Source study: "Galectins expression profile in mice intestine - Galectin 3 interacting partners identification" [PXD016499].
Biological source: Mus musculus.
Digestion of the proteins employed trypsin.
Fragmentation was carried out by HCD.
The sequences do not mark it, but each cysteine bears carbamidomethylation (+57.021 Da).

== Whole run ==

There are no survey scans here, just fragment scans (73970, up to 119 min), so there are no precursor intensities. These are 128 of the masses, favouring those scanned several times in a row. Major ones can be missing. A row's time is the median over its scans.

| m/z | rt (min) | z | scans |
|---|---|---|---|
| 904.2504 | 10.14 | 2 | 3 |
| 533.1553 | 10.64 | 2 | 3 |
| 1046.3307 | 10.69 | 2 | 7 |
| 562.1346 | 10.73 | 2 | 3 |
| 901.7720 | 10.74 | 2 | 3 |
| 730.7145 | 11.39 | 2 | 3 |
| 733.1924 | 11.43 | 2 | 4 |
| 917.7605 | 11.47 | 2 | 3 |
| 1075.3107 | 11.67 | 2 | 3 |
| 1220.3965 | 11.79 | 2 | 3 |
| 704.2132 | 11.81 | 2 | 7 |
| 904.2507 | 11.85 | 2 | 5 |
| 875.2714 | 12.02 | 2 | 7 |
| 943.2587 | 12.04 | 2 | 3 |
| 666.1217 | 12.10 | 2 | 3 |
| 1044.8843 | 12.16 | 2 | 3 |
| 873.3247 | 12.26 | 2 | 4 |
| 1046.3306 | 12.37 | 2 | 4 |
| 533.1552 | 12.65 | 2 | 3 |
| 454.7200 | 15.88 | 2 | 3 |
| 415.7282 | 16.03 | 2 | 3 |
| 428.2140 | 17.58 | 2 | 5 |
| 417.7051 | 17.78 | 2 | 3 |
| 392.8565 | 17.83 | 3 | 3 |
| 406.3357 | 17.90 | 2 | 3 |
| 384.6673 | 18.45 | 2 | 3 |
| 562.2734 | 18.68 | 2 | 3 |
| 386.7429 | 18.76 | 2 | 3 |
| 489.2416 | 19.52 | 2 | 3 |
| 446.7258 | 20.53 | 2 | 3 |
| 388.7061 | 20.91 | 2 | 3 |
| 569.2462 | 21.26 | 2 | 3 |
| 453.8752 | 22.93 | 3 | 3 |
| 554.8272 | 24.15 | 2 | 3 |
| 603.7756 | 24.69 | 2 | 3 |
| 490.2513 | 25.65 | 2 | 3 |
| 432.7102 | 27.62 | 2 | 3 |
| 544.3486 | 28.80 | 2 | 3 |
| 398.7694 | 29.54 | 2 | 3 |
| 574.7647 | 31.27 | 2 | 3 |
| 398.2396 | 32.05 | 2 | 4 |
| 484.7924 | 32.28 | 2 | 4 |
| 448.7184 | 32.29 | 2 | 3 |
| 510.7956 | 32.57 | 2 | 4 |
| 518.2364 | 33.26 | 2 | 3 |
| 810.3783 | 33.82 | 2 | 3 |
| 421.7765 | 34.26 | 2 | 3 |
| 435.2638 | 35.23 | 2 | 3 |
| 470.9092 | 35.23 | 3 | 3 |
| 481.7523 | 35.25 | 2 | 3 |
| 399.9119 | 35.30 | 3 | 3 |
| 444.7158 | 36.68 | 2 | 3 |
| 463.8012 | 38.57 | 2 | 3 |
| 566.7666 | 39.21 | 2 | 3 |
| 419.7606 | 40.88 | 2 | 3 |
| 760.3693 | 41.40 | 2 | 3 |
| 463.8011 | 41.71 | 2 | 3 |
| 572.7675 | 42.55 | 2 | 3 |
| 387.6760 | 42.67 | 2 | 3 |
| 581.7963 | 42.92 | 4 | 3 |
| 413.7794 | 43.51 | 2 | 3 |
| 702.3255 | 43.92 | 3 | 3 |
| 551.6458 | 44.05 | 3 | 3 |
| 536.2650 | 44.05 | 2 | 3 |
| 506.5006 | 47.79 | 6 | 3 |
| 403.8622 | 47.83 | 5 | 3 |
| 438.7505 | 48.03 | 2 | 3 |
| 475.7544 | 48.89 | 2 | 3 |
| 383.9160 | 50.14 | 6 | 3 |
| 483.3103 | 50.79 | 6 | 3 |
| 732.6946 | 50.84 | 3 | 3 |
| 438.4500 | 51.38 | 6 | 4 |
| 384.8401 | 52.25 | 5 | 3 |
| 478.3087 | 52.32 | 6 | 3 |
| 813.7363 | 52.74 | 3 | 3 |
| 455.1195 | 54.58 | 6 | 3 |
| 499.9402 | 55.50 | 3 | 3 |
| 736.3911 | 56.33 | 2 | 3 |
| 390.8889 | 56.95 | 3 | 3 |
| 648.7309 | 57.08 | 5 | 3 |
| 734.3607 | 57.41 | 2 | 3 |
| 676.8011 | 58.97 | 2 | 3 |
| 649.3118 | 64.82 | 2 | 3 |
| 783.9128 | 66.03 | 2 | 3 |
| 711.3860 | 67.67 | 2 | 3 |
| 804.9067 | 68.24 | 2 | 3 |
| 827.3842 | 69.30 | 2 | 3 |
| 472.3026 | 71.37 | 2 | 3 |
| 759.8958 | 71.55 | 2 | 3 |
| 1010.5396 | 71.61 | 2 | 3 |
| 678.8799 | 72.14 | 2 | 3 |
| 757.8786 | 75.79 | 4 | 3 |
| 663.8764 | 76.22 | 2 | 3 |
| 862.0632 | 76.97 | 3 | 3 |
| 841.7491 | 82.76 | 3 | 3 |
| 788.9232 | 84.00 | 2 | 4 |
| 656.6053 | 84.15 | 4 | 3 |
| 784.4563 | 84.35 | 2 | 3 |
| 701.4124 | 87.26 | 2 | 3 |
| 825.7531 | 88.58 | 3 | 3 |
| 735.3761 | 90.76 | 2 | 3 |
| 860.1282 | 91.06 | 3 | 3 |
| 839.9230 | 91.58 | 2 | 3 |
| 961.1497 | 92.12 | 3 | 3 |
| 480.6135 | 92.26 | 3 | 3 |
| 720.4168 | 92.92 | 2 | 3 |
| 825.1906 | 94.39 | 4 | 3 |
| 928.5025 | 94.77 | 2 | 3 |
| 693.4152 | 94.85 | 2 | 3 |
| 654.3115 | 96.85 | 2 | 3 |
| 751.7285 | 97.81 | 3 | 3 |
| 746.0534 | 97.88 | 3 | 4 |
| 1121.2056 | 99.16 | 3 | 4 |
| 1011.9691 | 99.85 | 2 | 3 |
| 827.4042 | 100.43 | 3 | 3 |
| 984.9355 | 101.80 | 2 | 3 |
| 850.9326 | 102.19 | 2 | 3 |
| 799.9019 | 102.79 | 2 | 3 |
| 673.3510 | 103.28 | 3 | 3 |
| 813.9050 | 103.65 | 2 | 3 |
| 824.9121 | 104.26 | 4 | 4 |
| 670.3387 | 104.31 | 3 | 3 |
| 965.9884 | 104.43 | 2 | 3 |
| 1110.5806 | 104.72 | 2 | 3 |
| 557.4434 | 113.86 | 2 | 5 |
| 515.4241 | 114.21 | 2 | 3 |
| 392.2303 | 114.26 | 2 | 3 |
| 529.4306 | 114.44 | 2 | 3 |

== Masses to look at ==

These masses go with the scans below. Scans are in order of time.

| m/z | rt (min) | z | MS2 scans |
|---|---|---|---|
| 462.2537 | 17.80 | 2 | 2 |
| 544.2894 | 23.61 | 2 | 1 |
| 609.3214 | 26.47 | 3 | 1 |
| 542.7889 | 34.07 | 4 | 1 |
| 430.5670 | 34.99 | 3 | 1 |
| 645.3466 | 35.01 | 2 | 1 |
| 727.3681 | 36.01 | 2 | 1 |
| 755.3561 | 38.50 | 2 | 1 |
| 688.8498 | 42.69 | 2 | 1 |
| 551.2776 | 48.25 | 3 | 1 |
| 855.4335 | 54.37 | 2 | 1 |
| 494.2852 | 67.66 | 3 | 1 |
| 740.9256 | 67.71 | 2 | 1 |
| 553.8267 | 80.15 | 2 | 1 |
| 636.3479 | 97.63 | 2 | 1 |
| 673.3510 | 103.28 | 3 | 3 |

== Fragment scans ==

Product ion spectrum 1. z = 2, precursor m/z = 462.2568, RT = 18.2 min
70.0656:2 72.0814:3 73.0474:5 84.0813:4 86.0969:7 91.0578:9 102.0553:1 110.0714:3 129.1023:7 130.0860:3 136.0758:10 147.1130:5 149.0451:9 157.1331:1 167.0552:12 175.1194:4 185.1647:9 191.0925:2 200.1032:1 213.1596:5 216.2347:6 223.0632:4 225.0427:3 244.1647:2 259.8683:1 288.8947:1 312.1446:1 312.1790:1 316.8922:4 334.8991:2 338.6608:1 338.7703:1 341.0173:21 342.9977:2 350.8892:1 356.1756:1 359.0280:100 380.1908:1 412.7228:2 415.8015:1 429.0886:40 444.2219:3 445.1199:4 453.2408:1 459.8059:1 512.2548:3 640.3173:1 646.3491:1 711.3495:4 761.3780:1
Candidate sequences:
1) VLAQAEHR (prob. 90%)
Peak annotations: 175.12 (y1) | 312.18 (y2) | 512.25 (y4) | 640.32 (y5) | 711.35 (y6) | 356.18 (y6 2+) | 412.72 (y7 2+) | 213.16 (b2) | 312.14 (y5-NH3 2+) | 185.16 (a2) | 72.08 (imm V) | 86.10 (imm L/I) | 102.06 (imm E) | 110.07 (imm H)

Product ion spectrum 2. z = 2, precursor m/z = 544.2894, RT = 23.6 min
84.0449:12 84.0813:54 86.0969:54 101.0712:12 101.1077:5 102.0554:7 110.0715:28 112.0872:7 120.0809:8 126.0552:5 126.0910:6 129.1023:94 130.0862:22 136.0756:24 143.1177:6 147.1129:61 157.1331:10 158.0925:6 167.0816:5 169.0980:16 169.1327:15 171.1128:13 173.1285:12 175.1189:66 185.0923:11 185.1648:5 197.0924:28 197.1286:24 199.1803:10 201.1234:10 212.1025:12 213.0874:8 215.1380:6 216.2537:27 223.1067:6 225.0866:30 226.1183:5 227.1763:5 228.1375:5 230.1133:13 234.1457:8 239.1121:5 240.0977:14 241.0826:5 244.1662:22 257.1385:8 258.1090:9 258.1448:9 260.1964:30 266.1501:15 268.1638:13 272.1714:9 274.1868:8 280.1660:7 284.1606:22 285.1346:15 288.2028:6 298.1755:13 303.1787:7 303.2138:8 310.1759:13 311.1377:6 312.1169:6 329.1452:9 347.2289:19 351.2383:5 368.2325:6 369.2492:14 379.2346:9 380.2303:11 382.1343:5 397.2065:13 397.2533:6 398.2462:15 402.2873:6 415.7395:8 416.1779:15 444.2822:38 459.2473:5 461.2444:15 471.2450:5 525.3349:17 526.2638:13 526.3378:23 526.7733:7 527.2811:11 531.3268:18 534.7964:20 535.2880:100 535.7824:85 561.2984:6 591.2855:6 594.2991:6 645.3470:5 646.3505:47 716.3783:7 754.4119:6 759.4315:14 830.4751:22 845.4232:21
Candidate sequences:
1) QEAIDEVKR (prob. 99%)
Peak annotations: 175.12 (y1) | 303.21 (y2) | 402.29 (y3) | 531.33 (y4) | 646.35 (y5) | 759.43 (y6) | 830.48 (y7) | 415.74 (y7 2+) | 258.11 (b2) | 329.15 (b3) | 158.09 (y1-NH3) | 240.10 (b2-H2O) | 241.08 (b2-NH3) | 311.14 (b3-H2O) | 312.12 (b3-NH3) | 101.07 (a1) | 230.11 (a2) | 535.29 (prec-H2O 2+) | 535.78 (prec-NH3 2+) | 84.04 (imm E-H2O) | 84.08 (imm K-NH3) | 86.10 (imm L/I) | 101.11 (imm K) | 102.06 (imm E) | 112.09 (imm R-NH3)

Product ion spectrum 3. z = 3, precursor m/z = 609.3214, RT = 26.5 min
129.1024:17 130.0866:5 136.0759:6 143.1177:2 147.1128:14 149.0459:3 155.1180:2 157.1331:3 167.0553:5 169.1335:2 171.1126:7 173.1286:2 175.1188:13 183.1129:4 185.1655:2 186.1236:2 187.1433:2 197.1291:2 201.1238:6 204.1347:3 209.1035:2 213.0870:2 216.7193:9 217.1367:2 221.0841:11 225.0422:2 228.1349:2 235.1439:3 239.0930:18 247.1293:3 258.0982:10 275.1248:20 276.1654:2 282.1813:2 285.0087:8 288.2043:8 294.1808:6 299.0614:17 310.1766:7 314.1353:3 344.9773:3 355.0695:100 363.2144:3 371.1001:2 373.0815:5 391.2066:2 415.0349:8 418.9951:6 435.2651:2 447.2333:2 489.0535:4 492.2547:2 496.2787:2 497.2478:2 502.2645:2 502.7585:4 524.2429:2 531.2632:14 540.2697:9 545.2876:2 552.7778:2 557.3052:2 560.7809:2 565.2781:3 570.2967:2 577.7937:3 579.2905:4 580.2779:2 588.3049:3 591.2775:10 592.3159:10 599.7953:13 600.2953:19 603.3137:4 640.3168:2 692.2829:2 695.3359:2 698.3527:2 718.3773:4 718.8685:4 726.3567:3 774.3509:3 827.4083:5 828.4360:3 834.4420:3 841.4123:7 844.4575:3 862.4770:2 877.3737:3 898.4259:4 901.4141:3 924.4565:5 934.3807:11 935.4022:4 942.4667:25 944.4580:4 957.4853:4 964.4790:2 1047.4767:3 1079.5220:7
Candidate sequences:
1) (+26)-VGAHTLGTVHTHSAHFK (prob. 40%)
Peak annotations: 147.11 (y1) | 294.18 (y2) | 726.36 (y6) | 827.41 (y7) | 964.48 (y8) | 718.38 (y13 2+) | 183.11 (b2) | 391.21 (b4) | 492.25 (b5) | 862.48 (b9) | 698.35 (b14 2+) | 129.10 (y1-H2O) | 130.09 (y1-NH3) | 844.46 (b9-H2O) | 155.12 (a2) | 363.21 (a4) | 603.31 (prec-H2O 3+)

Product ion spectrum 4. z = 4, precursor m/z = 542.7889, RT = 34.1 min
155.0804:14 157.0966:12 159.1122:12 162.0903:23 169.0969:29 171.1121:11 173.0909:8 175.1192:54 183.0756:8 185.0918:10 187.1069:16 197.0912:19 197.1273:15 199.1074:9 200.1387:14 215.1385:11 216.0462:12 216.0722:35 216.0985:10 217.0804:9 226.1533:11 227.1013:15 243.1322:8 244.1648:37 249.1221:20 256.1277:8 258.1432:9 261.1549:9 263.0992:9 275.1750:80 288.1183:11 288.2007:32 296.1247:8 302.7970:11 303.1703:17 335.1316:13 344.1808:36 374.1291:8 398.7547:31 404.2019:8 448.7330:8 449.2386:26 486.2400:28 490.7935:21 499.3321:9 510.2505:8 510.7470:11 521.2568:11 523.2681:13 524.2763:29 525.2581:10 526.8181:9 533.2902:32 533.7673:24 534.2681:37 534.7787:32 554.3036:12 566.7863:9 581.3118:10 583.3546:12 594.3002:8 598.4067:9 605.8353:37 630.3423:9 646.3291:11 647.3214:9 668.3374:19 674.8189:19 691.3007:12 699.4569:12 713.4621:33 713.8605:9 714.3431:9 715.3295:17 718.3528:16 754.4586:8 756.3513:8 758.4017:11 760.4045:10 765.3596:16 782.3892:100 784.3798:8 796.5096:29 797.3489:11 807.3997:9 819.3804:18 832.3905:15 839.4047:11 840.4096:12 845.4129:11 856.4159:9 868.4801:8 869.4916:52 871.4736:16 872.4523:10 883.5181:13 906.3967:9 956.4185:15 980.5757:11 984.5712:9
Candidate sequences:
1) VDRETNTDSVAPSPTVVRPK (prob. 90%)
Peak annotations: 244.16 (y2) | 499.33 (y4) | 598.41 (y5) | 200.14 (y5 3+) | 699.46 (y6) | 796.51 (y7) | 398.75 (y7 2+) | 980.58 (y9) | 490.79 (y9 2+) | 715.33 (b6) | 226.15 (y2-H2O) | 197.09 (b2-H2O) | 187.11 (a2)

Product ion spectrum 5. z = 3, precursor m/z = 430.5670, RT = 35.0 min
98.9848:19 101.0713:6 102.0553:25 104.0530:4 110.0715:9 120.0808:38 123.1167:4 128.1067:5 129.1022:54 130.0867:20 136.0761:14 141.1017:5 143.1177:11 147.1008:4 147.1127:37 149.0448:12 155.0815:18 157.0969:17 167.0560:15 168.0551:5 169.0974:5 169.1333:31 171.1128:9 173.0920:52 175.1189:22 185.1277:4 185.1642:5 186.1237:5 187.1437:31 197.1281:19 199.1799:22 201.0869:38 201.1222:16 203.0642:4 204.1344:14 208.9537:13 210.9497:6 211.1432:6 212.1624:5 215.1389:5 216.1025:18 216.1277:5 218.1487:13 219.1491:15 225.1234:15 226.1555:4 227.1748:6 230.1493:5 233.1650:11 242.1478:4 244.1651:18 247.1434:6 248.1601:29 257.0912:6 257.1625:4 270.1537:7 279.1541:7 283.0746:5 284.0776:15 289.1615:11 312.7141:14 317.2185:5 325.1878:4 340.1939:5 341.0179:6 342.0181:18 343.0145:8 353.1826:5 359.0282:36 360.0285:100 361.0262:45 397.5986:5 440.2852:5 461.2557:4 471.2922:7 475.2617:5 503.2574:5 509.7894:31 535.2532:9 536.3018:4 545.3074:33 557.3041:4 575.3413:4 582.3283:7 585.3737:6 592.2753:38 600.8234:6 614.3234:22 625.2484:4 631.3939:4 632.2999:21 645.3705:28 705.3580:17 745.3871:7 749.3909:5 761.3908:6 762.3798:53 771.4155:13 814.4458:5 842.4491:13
Candidate sequences:
1) AEAPLRQFETK (prob. 98%)
Peak annotations: 147.11 (y1) | 248.16 (y2) | 461.26 (y7 2+) | 509.79 (y8 2+) | 340.19 (y8 3+) | 545.31 (y9 2+) | 201.09 (b2) | 129.10 (y1-H2O) | 130.09 (y1-NH3) | 230.15 (y2-H2O) | 536.30 (y9-H2O 2+) | 600.82 (y10-H2O 2+) | 749.39 (b7-NH3) | 173.09 (a2) | 771.42 (internal PLRQFE) | 101.07 (imm Q) | 102.06 (imm E) | 120.08 (imm F)

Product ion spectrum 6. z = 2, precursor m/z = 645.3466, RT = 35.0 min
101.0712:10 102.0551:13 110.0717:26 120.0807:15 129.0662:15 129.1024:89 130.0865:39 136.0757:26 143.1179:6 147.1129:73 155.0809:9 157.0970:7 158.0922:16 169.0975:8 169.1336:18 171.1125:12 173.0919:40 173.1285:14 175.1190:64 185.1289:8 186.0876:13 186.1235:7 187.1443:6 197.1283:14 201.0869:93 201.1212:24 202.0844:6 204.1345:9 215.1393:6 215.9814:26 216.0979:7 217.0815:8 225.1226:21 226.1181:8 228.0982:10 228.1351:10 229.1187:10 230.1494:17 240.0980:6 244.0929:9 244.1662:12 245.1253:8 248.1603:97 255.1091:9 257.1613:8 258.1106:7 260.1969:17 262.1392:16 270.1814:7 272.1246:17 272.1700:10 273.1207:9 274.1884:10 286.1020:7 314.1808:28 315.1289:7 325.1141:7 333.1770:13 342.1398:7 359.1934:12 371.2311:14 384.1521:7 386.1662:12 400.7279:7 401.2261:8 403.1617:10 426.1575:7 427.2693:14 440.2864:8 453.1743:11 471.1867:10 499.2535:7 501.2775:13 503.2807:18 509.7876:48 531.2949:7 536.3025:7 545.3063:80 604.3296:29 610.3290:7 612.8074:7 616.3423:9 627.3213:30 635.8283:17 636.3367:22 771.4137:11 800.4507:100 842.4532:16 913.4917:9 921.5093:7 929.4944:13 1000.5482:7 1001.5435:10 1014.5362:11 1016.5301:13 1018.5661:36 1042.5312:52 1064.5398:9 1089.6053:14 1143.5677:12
Same neutral mass as scan 5, in a different charge state and at about the same time. The peaks in common include scan 5's b2, y1, y2, y8 2+ and y9 2+.
Candidate sequences:
1) AEAPLRQFETK (prob. 99%)
Peak annotations: 147.11 (y1) | 248.16 (y2) | 921.51 (y7) | 1018.57 (y8) | 509.79 (y8 2+) | 1089.61 (y9) | 545.31 (y9 2+) | 201.09 (b2) | 272.12 (b3) | 913.49 (b8) | 1042.53 (b9) | 129.10 (y1-H2O) | 130.09 (y1-NH3) | 230.15 (y2-H2O) | 359.19 (y3-H2O) | 1000.55 (y8-H2O) | 1001.54 (y8-NH3) | 501.28 (y8-NH3 2+) | 536.30 (y9-H2O 2+) | 173.09 (a2) | 1014.54 (a9) | 636.34 (prec-H2O 2+) | 771.41 (internal PLRQFE) | 101.07 (imm Q) | 102.06 (imm E) | 120.08 (imm F)

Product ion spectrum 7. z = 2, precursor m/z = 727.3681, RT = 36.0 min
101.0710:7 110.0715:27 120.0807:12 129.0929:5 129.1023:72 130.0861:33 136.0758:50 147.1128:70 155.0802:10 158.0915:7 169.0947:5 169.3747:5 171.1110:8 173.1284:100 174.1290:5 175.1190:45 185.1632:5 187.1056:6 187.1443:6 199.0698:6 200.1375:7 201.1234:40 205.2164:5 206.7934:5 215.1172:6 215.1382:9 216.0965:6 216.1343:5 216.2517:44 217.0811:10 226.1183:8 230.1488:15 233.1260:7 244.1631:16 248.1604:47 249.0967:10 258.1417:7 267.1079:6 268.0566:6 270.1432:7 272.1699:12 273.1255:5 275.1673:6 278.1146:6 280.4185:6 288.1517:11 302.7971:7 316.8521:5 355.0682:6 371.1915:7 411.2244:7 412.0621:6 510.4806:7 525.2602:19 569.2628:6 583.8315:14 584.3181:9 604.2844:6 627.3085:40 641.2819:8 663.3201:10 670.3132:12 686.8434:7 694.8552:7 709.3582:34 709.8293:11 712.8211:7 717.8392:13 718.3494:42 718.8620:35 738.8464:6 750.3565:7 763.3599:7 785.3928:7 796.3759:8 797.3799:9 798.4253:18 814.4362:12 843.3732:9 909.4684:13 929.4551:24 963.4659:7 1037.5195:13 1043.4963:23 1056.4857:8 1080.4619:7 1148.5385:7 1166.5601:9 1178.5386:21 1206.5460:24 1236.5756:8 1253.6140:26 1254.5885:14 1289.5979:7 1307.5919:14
Candidate sequences:
1) SLSEQLRDNYTK (prob. 99%)
Peak annotations: 147.11 (y1) | 248.16 (y2) | 411.22 (y3) | 525.26 (y4) | 796.38 (y6) | 909.47 (y7) | 1037.52 (y8) | 1166.56 (y9) | 1253.61 (y10) | 627.31 (y10 2+) | 201.12 (b2) | 288.15 (b3) | 814.44 (b7) | 929.46 (b8) | 1043.50 (b9) | 1206.55 (b10) | 1307.59 (b11) | 129.10 (y1-H2O) | 130.09 (y1-NH3) | 230.15 (y2-H2O) | 1148.54 (y9-H2O) | 1236.58 (y10-NH3) | 270.14 (b3-H2O) | 1289.60 (b11-H2O) | 173.13 (a2) | 718.35 (prec-H2O 2+) | 718.86 (prec-NH3 2+) | 199.07 (internal SE-H2O) | 217.08 (internal SE) | 371.19 (internal EQL) | 101.07 (imm Q) | 136.08 (imm Y)

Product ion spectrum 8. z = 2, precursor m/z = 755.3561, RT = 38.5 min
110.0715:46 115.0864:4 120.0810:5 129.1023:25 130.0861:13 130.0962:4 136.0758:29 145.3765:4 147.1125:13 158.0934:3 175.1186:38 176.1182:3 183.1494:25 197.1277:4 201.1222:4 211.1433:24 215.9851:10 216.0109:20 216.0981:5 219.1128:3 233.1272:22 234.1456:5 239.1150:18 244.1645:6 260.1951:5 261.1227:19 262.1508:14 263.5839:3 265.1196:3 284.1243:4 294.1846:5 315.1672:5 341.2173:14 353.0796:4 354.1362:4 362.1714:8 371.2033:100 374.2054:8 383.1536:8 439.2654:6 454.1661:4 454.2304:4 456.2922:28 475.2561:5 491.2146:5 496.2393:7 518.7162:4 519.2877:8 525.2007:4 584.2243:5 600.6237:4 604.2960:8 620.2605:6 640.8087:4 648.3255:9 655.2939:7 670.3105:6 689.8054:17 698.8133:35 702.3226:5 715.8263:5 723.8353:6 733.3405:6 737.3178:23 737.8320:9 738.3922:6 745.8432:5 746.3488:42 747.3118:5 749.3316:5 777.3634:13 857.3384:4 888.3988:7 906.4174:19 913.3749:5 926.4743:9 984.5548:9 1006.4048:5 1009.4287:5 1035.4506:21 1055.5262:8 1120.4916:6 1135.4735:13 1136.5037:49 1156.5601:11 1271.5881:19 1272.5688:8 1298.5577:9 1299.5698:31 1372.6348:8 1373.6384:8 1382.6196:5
Candidate sequences:
1) HTDTEMTGYVVTR (prob. 99%)
Peak annotations: 175.12 (y1) | 926.47 (y8) | 1055.53 (y9) | 1156.56 (y10) | 1271.59 (y11) | 1372.63 (y12) | 239.12 (b2) | 354.14 (b3) | 584.22 (b5) | 1135.47 (b10) | 158.09 (y1-NH3) | 456.29 (y4-H2O) | 746.35 (prec-H2O 2+) | 110.07 (imm H) | 136.08 (imm Y) | 1373.64 (y12 13C)

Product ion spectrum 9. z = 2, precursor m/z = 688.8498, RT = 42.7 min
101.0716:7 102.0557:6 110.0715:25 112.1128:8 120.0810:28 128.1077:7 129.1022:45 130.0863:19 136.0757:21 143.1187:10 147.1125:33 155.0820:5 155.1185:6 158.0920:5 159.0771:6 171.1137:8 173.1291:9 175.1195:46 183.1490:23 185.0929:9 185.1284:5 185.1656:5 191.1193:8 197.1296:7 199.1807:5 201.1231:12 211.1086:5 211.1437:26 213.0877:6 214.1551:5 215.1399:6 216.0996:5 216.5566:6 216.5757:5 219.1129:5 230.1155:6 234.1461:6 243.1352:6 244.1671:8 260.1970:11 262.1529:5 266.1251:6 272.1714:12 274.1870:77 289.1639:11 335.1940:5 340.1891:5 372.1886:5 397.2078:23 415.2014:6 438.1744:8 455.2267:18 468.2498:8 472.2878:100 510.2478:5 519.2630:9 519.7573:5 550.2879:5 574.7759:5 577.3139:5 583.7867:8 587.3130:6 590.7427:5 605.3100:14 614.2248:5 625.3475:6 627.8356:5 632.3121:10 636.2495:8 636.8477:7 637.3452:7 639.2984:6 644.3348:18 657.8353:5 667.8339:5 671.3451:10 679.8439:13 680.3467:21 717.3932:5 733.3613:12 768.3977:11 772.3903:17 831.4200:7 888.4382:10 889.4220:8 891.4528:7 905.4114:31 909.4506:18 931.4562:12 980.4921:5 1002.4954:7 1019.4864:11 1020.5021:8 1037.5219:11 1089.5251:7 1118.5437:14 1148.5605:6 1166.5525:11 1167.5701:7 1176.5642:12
Candidate sequences:
1) EQLPHGAGVSEPR (prob. 98%)
Peak annotations: 175.12 (y1) | 272.17 (y2) | 587.31 (y5) | 644.33 (y6) | 772.39 (y8) | 909.45 (y9) | 455.23 (y9 2+) | 468.25 (b4) | 605.31 (b5) | 733.36 (b7) | 158.09 (y1-NH3) | 891.45 (y9-H2O) | 102.06 (a1) | 230.12 (a2) | 679.84 (prec-H2O 2+) | 680.35 (prec-NH3 2+) | 266.13 (internal HGA) | 519.26 (internal PHGAGV) | 101.07 (imm Q) | 110.07 (imm H)

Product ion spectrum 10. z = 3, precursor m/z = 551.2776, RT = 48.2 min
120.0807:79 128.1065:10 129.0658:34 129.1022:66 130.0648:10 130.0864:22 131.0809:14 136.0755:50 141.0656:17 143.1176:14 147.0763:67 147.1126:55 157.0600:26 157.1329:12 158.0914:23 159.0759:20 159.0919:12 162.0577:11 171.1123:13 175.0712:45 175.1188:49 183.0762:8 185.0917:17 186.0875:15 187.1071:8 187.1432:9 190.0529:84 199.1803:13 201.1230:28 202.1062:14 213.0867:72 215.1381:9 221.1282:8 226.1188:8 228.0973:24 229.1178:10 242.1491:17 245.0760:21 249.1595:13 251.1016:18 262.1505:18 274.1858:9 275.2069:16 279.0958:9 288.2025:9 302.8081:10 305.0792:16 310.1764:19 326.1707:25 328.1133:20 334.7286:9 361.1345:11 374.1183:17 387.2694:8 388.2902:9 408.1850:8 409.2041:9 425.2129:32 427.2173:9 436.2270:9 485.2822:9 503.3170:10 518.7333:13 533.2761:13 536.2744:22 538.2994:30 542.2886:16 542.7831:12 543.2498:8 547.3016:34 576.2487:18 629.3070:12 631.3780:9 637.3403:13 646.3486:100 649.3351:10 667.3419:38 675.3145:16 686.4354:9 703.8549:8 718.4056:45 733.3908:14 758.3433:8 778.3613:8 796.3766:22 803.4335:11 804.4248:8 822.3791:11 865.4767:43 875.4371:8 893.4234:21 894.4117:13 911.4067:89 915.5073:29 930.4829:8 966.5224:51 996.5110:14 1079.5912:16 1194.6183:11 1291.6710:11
Candidate sequences:
1) SSADPDLTFSQDLKK (prob. 99%)
Peak annotations: 147.11 (y1) | 275.21 (y2) | 388.29 (y3) | 503.32 (y4) | 631.38 (y5) | 718.41 (y6) | 865.48 (y7) | 966.52 (y8) | 1194.62 (y10) | 1291.67 (y11) | 646.35 (y11 2+) | 703.85 (y12 2+) | 175.07 (b2) | 361.13 (b4) | 129.10 (y1-H2O) | 130.09 (y1-NH3) | 637.34 (y11-H2O 2+) | 157.06 (b2-H2O) | 228.10 (b3-H2O) | 147.08 (a2) | 326.17 (internal PDL) | 328.11 (internal DPD) | 427.22 (internal PDLT) | 120.08 (imm F)

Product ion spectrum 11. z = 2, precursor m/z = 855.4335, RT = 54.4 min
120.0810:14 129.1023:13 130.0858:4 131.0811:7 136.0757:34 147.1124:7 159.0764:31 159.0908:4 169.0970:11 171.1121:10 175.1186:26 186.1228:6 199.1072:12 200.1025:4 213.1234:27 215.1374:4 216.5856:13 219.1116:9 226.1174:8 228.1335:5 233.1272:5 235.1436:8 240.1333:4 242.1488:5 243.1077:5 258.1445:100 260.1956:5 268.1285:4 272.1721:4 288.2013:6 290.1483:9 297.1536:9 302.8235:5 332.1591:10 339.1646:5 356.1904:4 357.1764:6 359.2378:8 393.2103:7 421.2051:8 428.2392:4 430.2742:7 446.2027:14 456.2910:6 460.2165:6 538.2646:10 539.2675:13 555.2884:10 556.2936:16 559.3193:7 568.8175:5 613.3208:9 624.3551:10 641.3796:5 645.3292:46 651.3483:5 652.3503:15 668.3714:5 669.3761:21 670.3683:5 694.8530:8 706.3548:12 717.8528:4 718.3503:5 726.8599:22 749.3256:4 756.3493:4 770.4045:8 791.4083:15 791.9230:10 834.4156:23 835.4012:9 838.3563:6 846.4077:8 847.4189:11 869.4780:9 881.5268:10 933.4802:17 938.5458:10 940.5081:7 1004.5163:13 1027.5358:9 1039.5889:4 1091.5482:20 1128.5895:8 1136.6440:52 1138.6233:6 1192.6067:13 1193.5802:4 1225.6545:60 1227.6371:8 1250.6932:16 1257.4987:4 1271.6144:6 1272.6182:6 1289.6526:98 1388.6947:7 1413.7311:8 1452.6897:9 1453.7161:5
Candidate sequences:
1) SAVYPTSAVQM(ox)EAALR (prob. 99%)
Peak annotations: 175.12 (y1) | 288.20 (y2) | 359.24 (y3) | 430.27 (y4) | 559.32 (y5) | 706.35 (y6) | 834.42 (y7) | 933.48 (y8) | 1091.55 (y10) | 1192.61 (y11) | 1289.65 (y12) | 645.33 (y12 2+) | 726.86 (y13 2+) | 159.08 (b2) | 258.14 (b3) | 421.21 (b4) | 869.48 (y8-CH4SO) | 1225.65 (y12-CH4SO) | 1272.62 (y12-NH3) | 717.85 (y13-H2O 2+) | 718.35 (y13-NH3 2+) | 240.13 (b3-H2O) | 131.08 (a2) | 393.21 (a4) | 171.11 (internal AV) | 199.11 (internal PT) | 228.13 (internal VQ) | 357.18 (internal PTSA) | 446.20 (internal AVQM(ox)) | 136.08 (imm Y)
Apparently also in the isolation window: GAPAYNPTGPQVTPLAR, charge 2, m/z 855.45; its peaks: 226.12 (b3) | 297.15 (b4) | 456.29 (y4) | 460.22 (b5) | 938.55 (y9) | 1039.59 (y10) | 1136.64 (y11)

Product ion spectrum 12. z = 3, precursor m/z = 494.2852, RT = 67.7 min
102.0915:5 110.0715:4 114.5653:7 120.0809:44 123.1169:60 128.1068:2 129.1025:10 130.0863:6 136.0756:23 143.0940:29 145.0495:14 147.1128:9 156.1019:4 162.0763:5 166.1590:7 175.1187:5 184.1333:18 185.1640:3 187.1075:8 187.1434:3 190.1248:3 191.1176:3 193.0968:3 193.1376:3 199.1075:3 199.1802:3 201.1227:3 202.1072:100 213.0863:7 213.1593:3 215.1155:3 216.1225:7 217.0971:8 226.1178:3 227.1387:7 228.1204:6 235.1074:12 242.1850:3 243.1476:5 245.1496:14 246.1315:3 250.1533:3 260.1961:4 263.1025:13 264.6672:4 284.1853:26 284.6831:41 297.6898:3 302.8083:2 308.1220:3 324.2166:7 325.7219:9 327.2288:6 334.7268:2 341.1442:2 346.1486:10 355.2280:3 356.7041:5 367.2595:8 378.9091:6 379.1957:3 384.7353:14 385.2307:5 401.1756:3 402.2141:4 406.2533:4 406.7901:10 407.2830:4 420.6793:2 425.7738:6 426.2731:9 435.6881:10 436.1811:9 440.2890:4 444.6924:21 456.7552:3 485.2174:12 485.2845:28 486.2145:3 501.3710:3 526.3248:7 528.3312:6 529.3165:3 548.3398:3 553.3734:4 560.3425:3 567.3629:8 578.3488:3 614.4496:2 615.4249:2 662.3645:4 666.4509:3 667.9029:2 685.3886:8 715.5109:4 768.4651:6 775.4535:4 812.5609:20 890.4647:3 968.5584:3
Candidate sequences:
1) FDVSGYPTIKILK (prob. 99%)
Peak annotations: 147.11 (y1) | 260.20 (y2) | 187.14 (y3 2+) | 501.37 (y4) | 614.45 (y5) | 715.51 (y6) | 812.56 (y7) | 406.79 (y7 2+) | 560.34 (y10 2+) | 263.10 (b2) | 129.10 (y1-H2O) | 130.09 (y1-NH3) | 242.19 (y2-H2O) | 235.11 (a2) | 120.08 (imm F) | 136.08 (imm Y)

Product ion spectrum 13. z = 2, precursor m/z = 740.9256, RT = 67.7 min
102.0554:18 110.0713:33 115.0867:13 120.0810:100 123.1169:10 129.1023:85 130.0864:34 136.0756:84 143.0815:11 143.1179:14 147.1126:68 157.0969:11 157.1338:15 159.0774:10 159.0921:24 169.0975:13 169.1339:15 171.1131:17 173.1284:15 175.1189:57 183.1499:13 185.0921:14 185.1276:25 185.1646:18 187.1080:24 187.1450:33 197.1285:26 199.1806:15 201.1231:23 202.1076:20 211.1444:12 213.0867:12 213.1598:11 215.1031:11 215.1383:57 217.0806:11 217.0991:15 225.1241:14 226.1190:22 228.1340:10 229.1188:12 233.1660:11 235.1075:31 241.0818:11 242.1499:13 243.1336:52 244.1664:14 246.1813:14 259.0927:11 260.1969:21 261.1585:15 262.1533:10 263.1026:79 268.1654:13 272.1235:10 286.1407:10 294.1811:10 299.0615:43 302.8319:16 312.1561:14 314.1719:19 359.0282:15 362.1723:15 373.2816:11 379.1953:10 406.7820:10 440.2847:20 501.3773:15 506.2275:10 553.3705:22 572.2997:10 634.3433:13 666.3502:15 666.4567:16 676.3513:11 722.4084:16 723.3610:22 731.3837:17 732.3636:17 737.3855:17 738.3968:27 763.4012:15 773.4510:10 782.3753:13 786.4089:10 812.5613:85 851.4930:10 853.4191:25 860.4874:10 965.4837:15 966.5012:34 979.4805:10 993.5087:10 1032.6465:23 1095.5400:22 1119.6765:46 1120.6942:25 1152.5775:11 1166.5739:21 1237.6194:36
Same neutral mass as scan 12, in a different charge state and at about the same time. Shared peaks include scan 12's b2, y1, y2, y4, y7 and y7 2+.
Candidate sequences:
1) FDVSGYPTIKILK (prob. 99%)
Peak annotations: 147.11 (y1) | 260.20 (y2) | 373.28 (y3) | 501.38 (y4) | 812.56 (y7) | 406.78 (y7 2+) | 1032.65 (y9) | 1119.68 (y10) | 263.10 (b2) | 362.17 (b3) | 506.23 (b5) | 129.10 (y1-H2O) | 130.09 (y1-NH3) | 235.11 (a2) | 440.28 (internal PTIK) | 553.37 (internal PTIKI) | 666.46 (internal PTIKIL) | 120.08 (imm F) | 136.08 (imm Y)

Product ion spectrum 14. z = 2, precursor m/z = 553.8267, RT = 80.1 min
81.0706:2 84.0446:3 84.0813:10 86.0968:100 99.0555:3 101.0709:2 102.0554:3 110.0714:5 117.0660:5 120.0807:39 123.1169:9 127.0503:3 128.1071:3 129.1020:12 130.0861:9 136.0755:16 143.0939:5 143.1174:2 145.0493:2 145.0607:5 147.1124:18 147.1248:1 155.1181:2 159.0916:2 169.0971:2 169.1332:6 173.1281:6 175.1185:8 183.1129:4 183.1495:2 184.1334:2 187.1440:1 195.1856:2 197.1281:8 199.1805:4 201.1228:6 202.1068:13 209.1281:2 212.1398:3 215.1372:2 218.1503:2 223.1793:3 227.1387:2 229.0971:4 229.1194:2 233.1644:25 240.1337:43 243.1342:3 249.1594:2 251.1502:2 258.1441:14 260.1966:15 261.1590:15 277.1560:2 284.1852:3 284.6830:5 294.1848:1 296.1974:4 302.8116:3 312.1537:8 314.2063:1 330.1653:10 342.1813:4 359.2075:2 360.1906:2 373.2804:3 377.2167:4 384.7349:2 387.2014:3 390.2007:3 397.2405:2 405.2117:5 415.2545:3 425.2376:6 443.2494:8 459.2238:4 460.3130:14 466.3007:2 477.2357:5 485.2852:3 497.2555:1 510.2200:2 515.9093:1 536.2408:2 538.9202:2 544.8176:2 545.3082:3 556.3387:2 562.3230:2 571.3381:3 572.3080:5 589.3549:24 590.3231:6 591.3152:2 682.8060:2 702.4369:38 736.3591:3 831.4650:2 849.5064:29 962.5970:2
Candidate sequences:
1) GSLFIESLIK (prob. 99%)
Peak annotations: 147.11 (y1) | 260.20 (y2) | 373.28 (y3) | 460.31 (y4) | 589.35 (y5) | 702.44 (y6) | 849.51 (y7) | 962.60 (y8) | 145.06 (b2) | 258.14 (b3) | 405.21 (b4) | 129.10 (y1-H2O) | 130.09 (y1-NH3) | 571.34 (y5-H2O) | 127.05 (b2-H2O) | 240.13 (b3-H2O) | 387.20 (b4-H2O) | 117.07 (a2) | 377.22 (a4) | 544.82 (prec-H2O 2+) | 545.31 (prec-NH3 2+) | 173.13 (internal SL-CO) | 183.11 (internal SL-H2O) | 201.12 (internal SL) | 215.14 (internal IE-CO) | 233.16 (internal LF-CO) | 243.13 (internal IE) | 261.16 (internal LF) | 296.20 (internal SLI-H2O) | 312.15 (internal IES-H2O) | 314.21 (internal SLI) | 330.17 (internal IES) | 390.20 (internal FIE) | 443.25 (internal IESL) | 477.24 (internal FIES) | 84.04 (imm E-H2O) | 84.08 (imm K-NH3) | 86.10 (imm L/I) | 102.06 (imm E) | 120.08 (imm F)

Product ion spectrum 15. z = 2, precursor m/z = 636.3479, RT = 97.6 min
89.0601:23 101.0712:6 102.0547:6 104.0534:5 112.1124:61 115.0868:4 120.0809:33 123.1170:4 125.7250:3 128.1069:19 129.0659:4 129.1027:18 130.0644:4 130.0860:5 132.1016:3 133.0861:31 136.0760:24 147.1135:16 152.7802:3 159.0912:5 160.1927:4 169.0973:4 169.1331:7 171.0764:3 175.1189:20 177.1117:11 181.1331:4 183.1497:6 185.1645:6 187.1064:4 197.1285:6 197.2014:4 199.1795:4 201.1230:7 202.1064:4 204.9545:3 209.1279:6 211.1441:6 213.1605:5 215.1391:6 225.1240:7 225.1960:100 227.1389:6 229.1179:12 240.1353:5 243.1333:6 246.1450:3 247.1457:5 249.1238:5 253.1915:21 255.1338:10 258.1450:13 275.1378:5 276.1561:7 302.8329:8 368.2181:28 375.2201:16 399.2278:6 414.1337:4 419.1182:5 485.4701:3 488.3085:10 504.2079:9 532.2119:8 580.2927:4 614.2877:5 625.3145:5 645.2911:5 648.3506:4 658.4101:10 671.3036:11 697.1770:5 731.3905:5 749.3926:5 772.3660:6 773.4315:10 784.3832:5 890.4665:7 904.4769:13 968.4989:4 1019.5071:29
Candidate sequences:
1) (+26)-LLDMDGIIVEK (prob. 85%)
Peak annotations: 147.11 (y1) | 276.16 (y2) | 375.22 (y3) | 488.31 (y4) | 658.41 (y6) | 773.43 (y7) | 904.48 (y8) | 1019.51 (y9) | 253.19 (b2) | 368.22 (b3) | 614.29 (b5) | 671.30 (b6) | 784.38 (b7) | 129.10 (y1-H2O) | 130.09 (y1-NH3) | 258.15 (y2-H2O) | 112.11 (a1) | 225.20 (a2) | 185.16 (internal IV-CO) | 201.12 (internal LD-CO) | 213.16 (internal IV) | 229.12 (internal LD) | 102.05 (imm E) | 104.05 (imm M)

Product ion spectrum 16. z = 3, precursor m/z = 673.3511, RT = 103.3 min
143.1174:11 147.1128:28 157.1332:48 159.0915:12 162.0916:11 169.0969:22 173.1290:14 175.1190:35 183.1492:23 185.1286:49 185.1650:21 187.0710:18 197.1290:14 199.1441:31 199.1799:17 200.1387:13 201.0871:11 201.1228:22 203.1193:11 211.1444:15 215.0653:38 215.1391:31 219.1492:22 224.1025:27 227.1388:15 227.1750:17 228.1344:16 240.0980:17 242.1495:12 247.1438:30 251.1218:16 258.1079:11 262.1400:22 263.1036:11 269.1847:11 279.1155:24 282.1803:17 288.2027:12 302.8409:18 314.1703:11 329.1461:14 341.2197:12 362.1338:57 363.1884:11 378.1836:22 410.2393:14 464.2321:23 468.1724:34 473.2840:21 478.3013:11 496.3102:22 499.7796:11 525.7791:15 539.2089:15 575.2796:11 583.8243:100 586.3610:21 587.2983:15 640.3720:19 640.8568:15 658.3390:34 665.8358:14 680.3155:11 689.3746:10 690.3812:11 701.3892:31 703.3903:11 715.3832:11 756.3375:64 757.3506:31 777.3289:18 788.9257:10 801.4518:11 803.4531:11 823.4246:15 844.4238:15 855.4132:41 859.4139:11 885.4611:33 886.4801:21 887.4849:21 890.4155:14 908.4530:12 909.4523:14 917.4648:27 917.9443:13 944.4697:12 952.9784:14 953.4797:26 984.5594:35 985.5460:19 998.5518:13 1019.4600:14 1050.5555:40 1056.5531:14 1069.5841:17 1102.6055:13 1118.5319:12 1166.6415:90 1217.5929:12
Candidate sequences: unassigned

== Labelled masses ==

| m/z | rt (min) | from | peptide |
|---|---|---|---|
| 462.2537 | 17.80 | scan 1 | VLAQAEHR |
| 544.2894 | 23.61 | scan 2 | QEAIDEVKR |
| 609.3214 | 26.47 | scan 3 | (+26)-VGAHTLGTVHTHSAHFK (only a guess) |
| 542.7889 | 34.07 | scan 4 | VDRETNTDSVAPSPTVVRPK |
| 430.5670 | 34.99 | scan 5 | AEAPLRQFETK |
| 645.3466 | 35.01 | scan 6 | AEAPLRQFETK |
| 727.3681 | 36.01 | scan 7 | SLSEQLRDNYTK |
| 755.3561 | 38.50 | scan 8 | HTDTEMTGYVVTR |
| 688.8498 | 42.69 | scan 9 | EQLPHGAGVSEPR |
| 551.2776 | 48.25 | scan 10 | SSADPDLTFSQDLKK |
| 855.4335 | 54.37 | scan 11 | SAVYPTSAVQM(ox)EAALR |
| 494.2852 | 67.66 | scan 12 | FDVSGYPTIKILK |
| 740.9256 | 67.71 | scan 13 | FDVSGYPTIKILK |
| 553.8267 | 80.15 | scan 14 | GSLFIESLIK |
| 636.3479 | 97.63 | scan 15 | (+26)-LLDMDGIIVEK |
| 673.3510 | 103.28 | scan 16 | no label |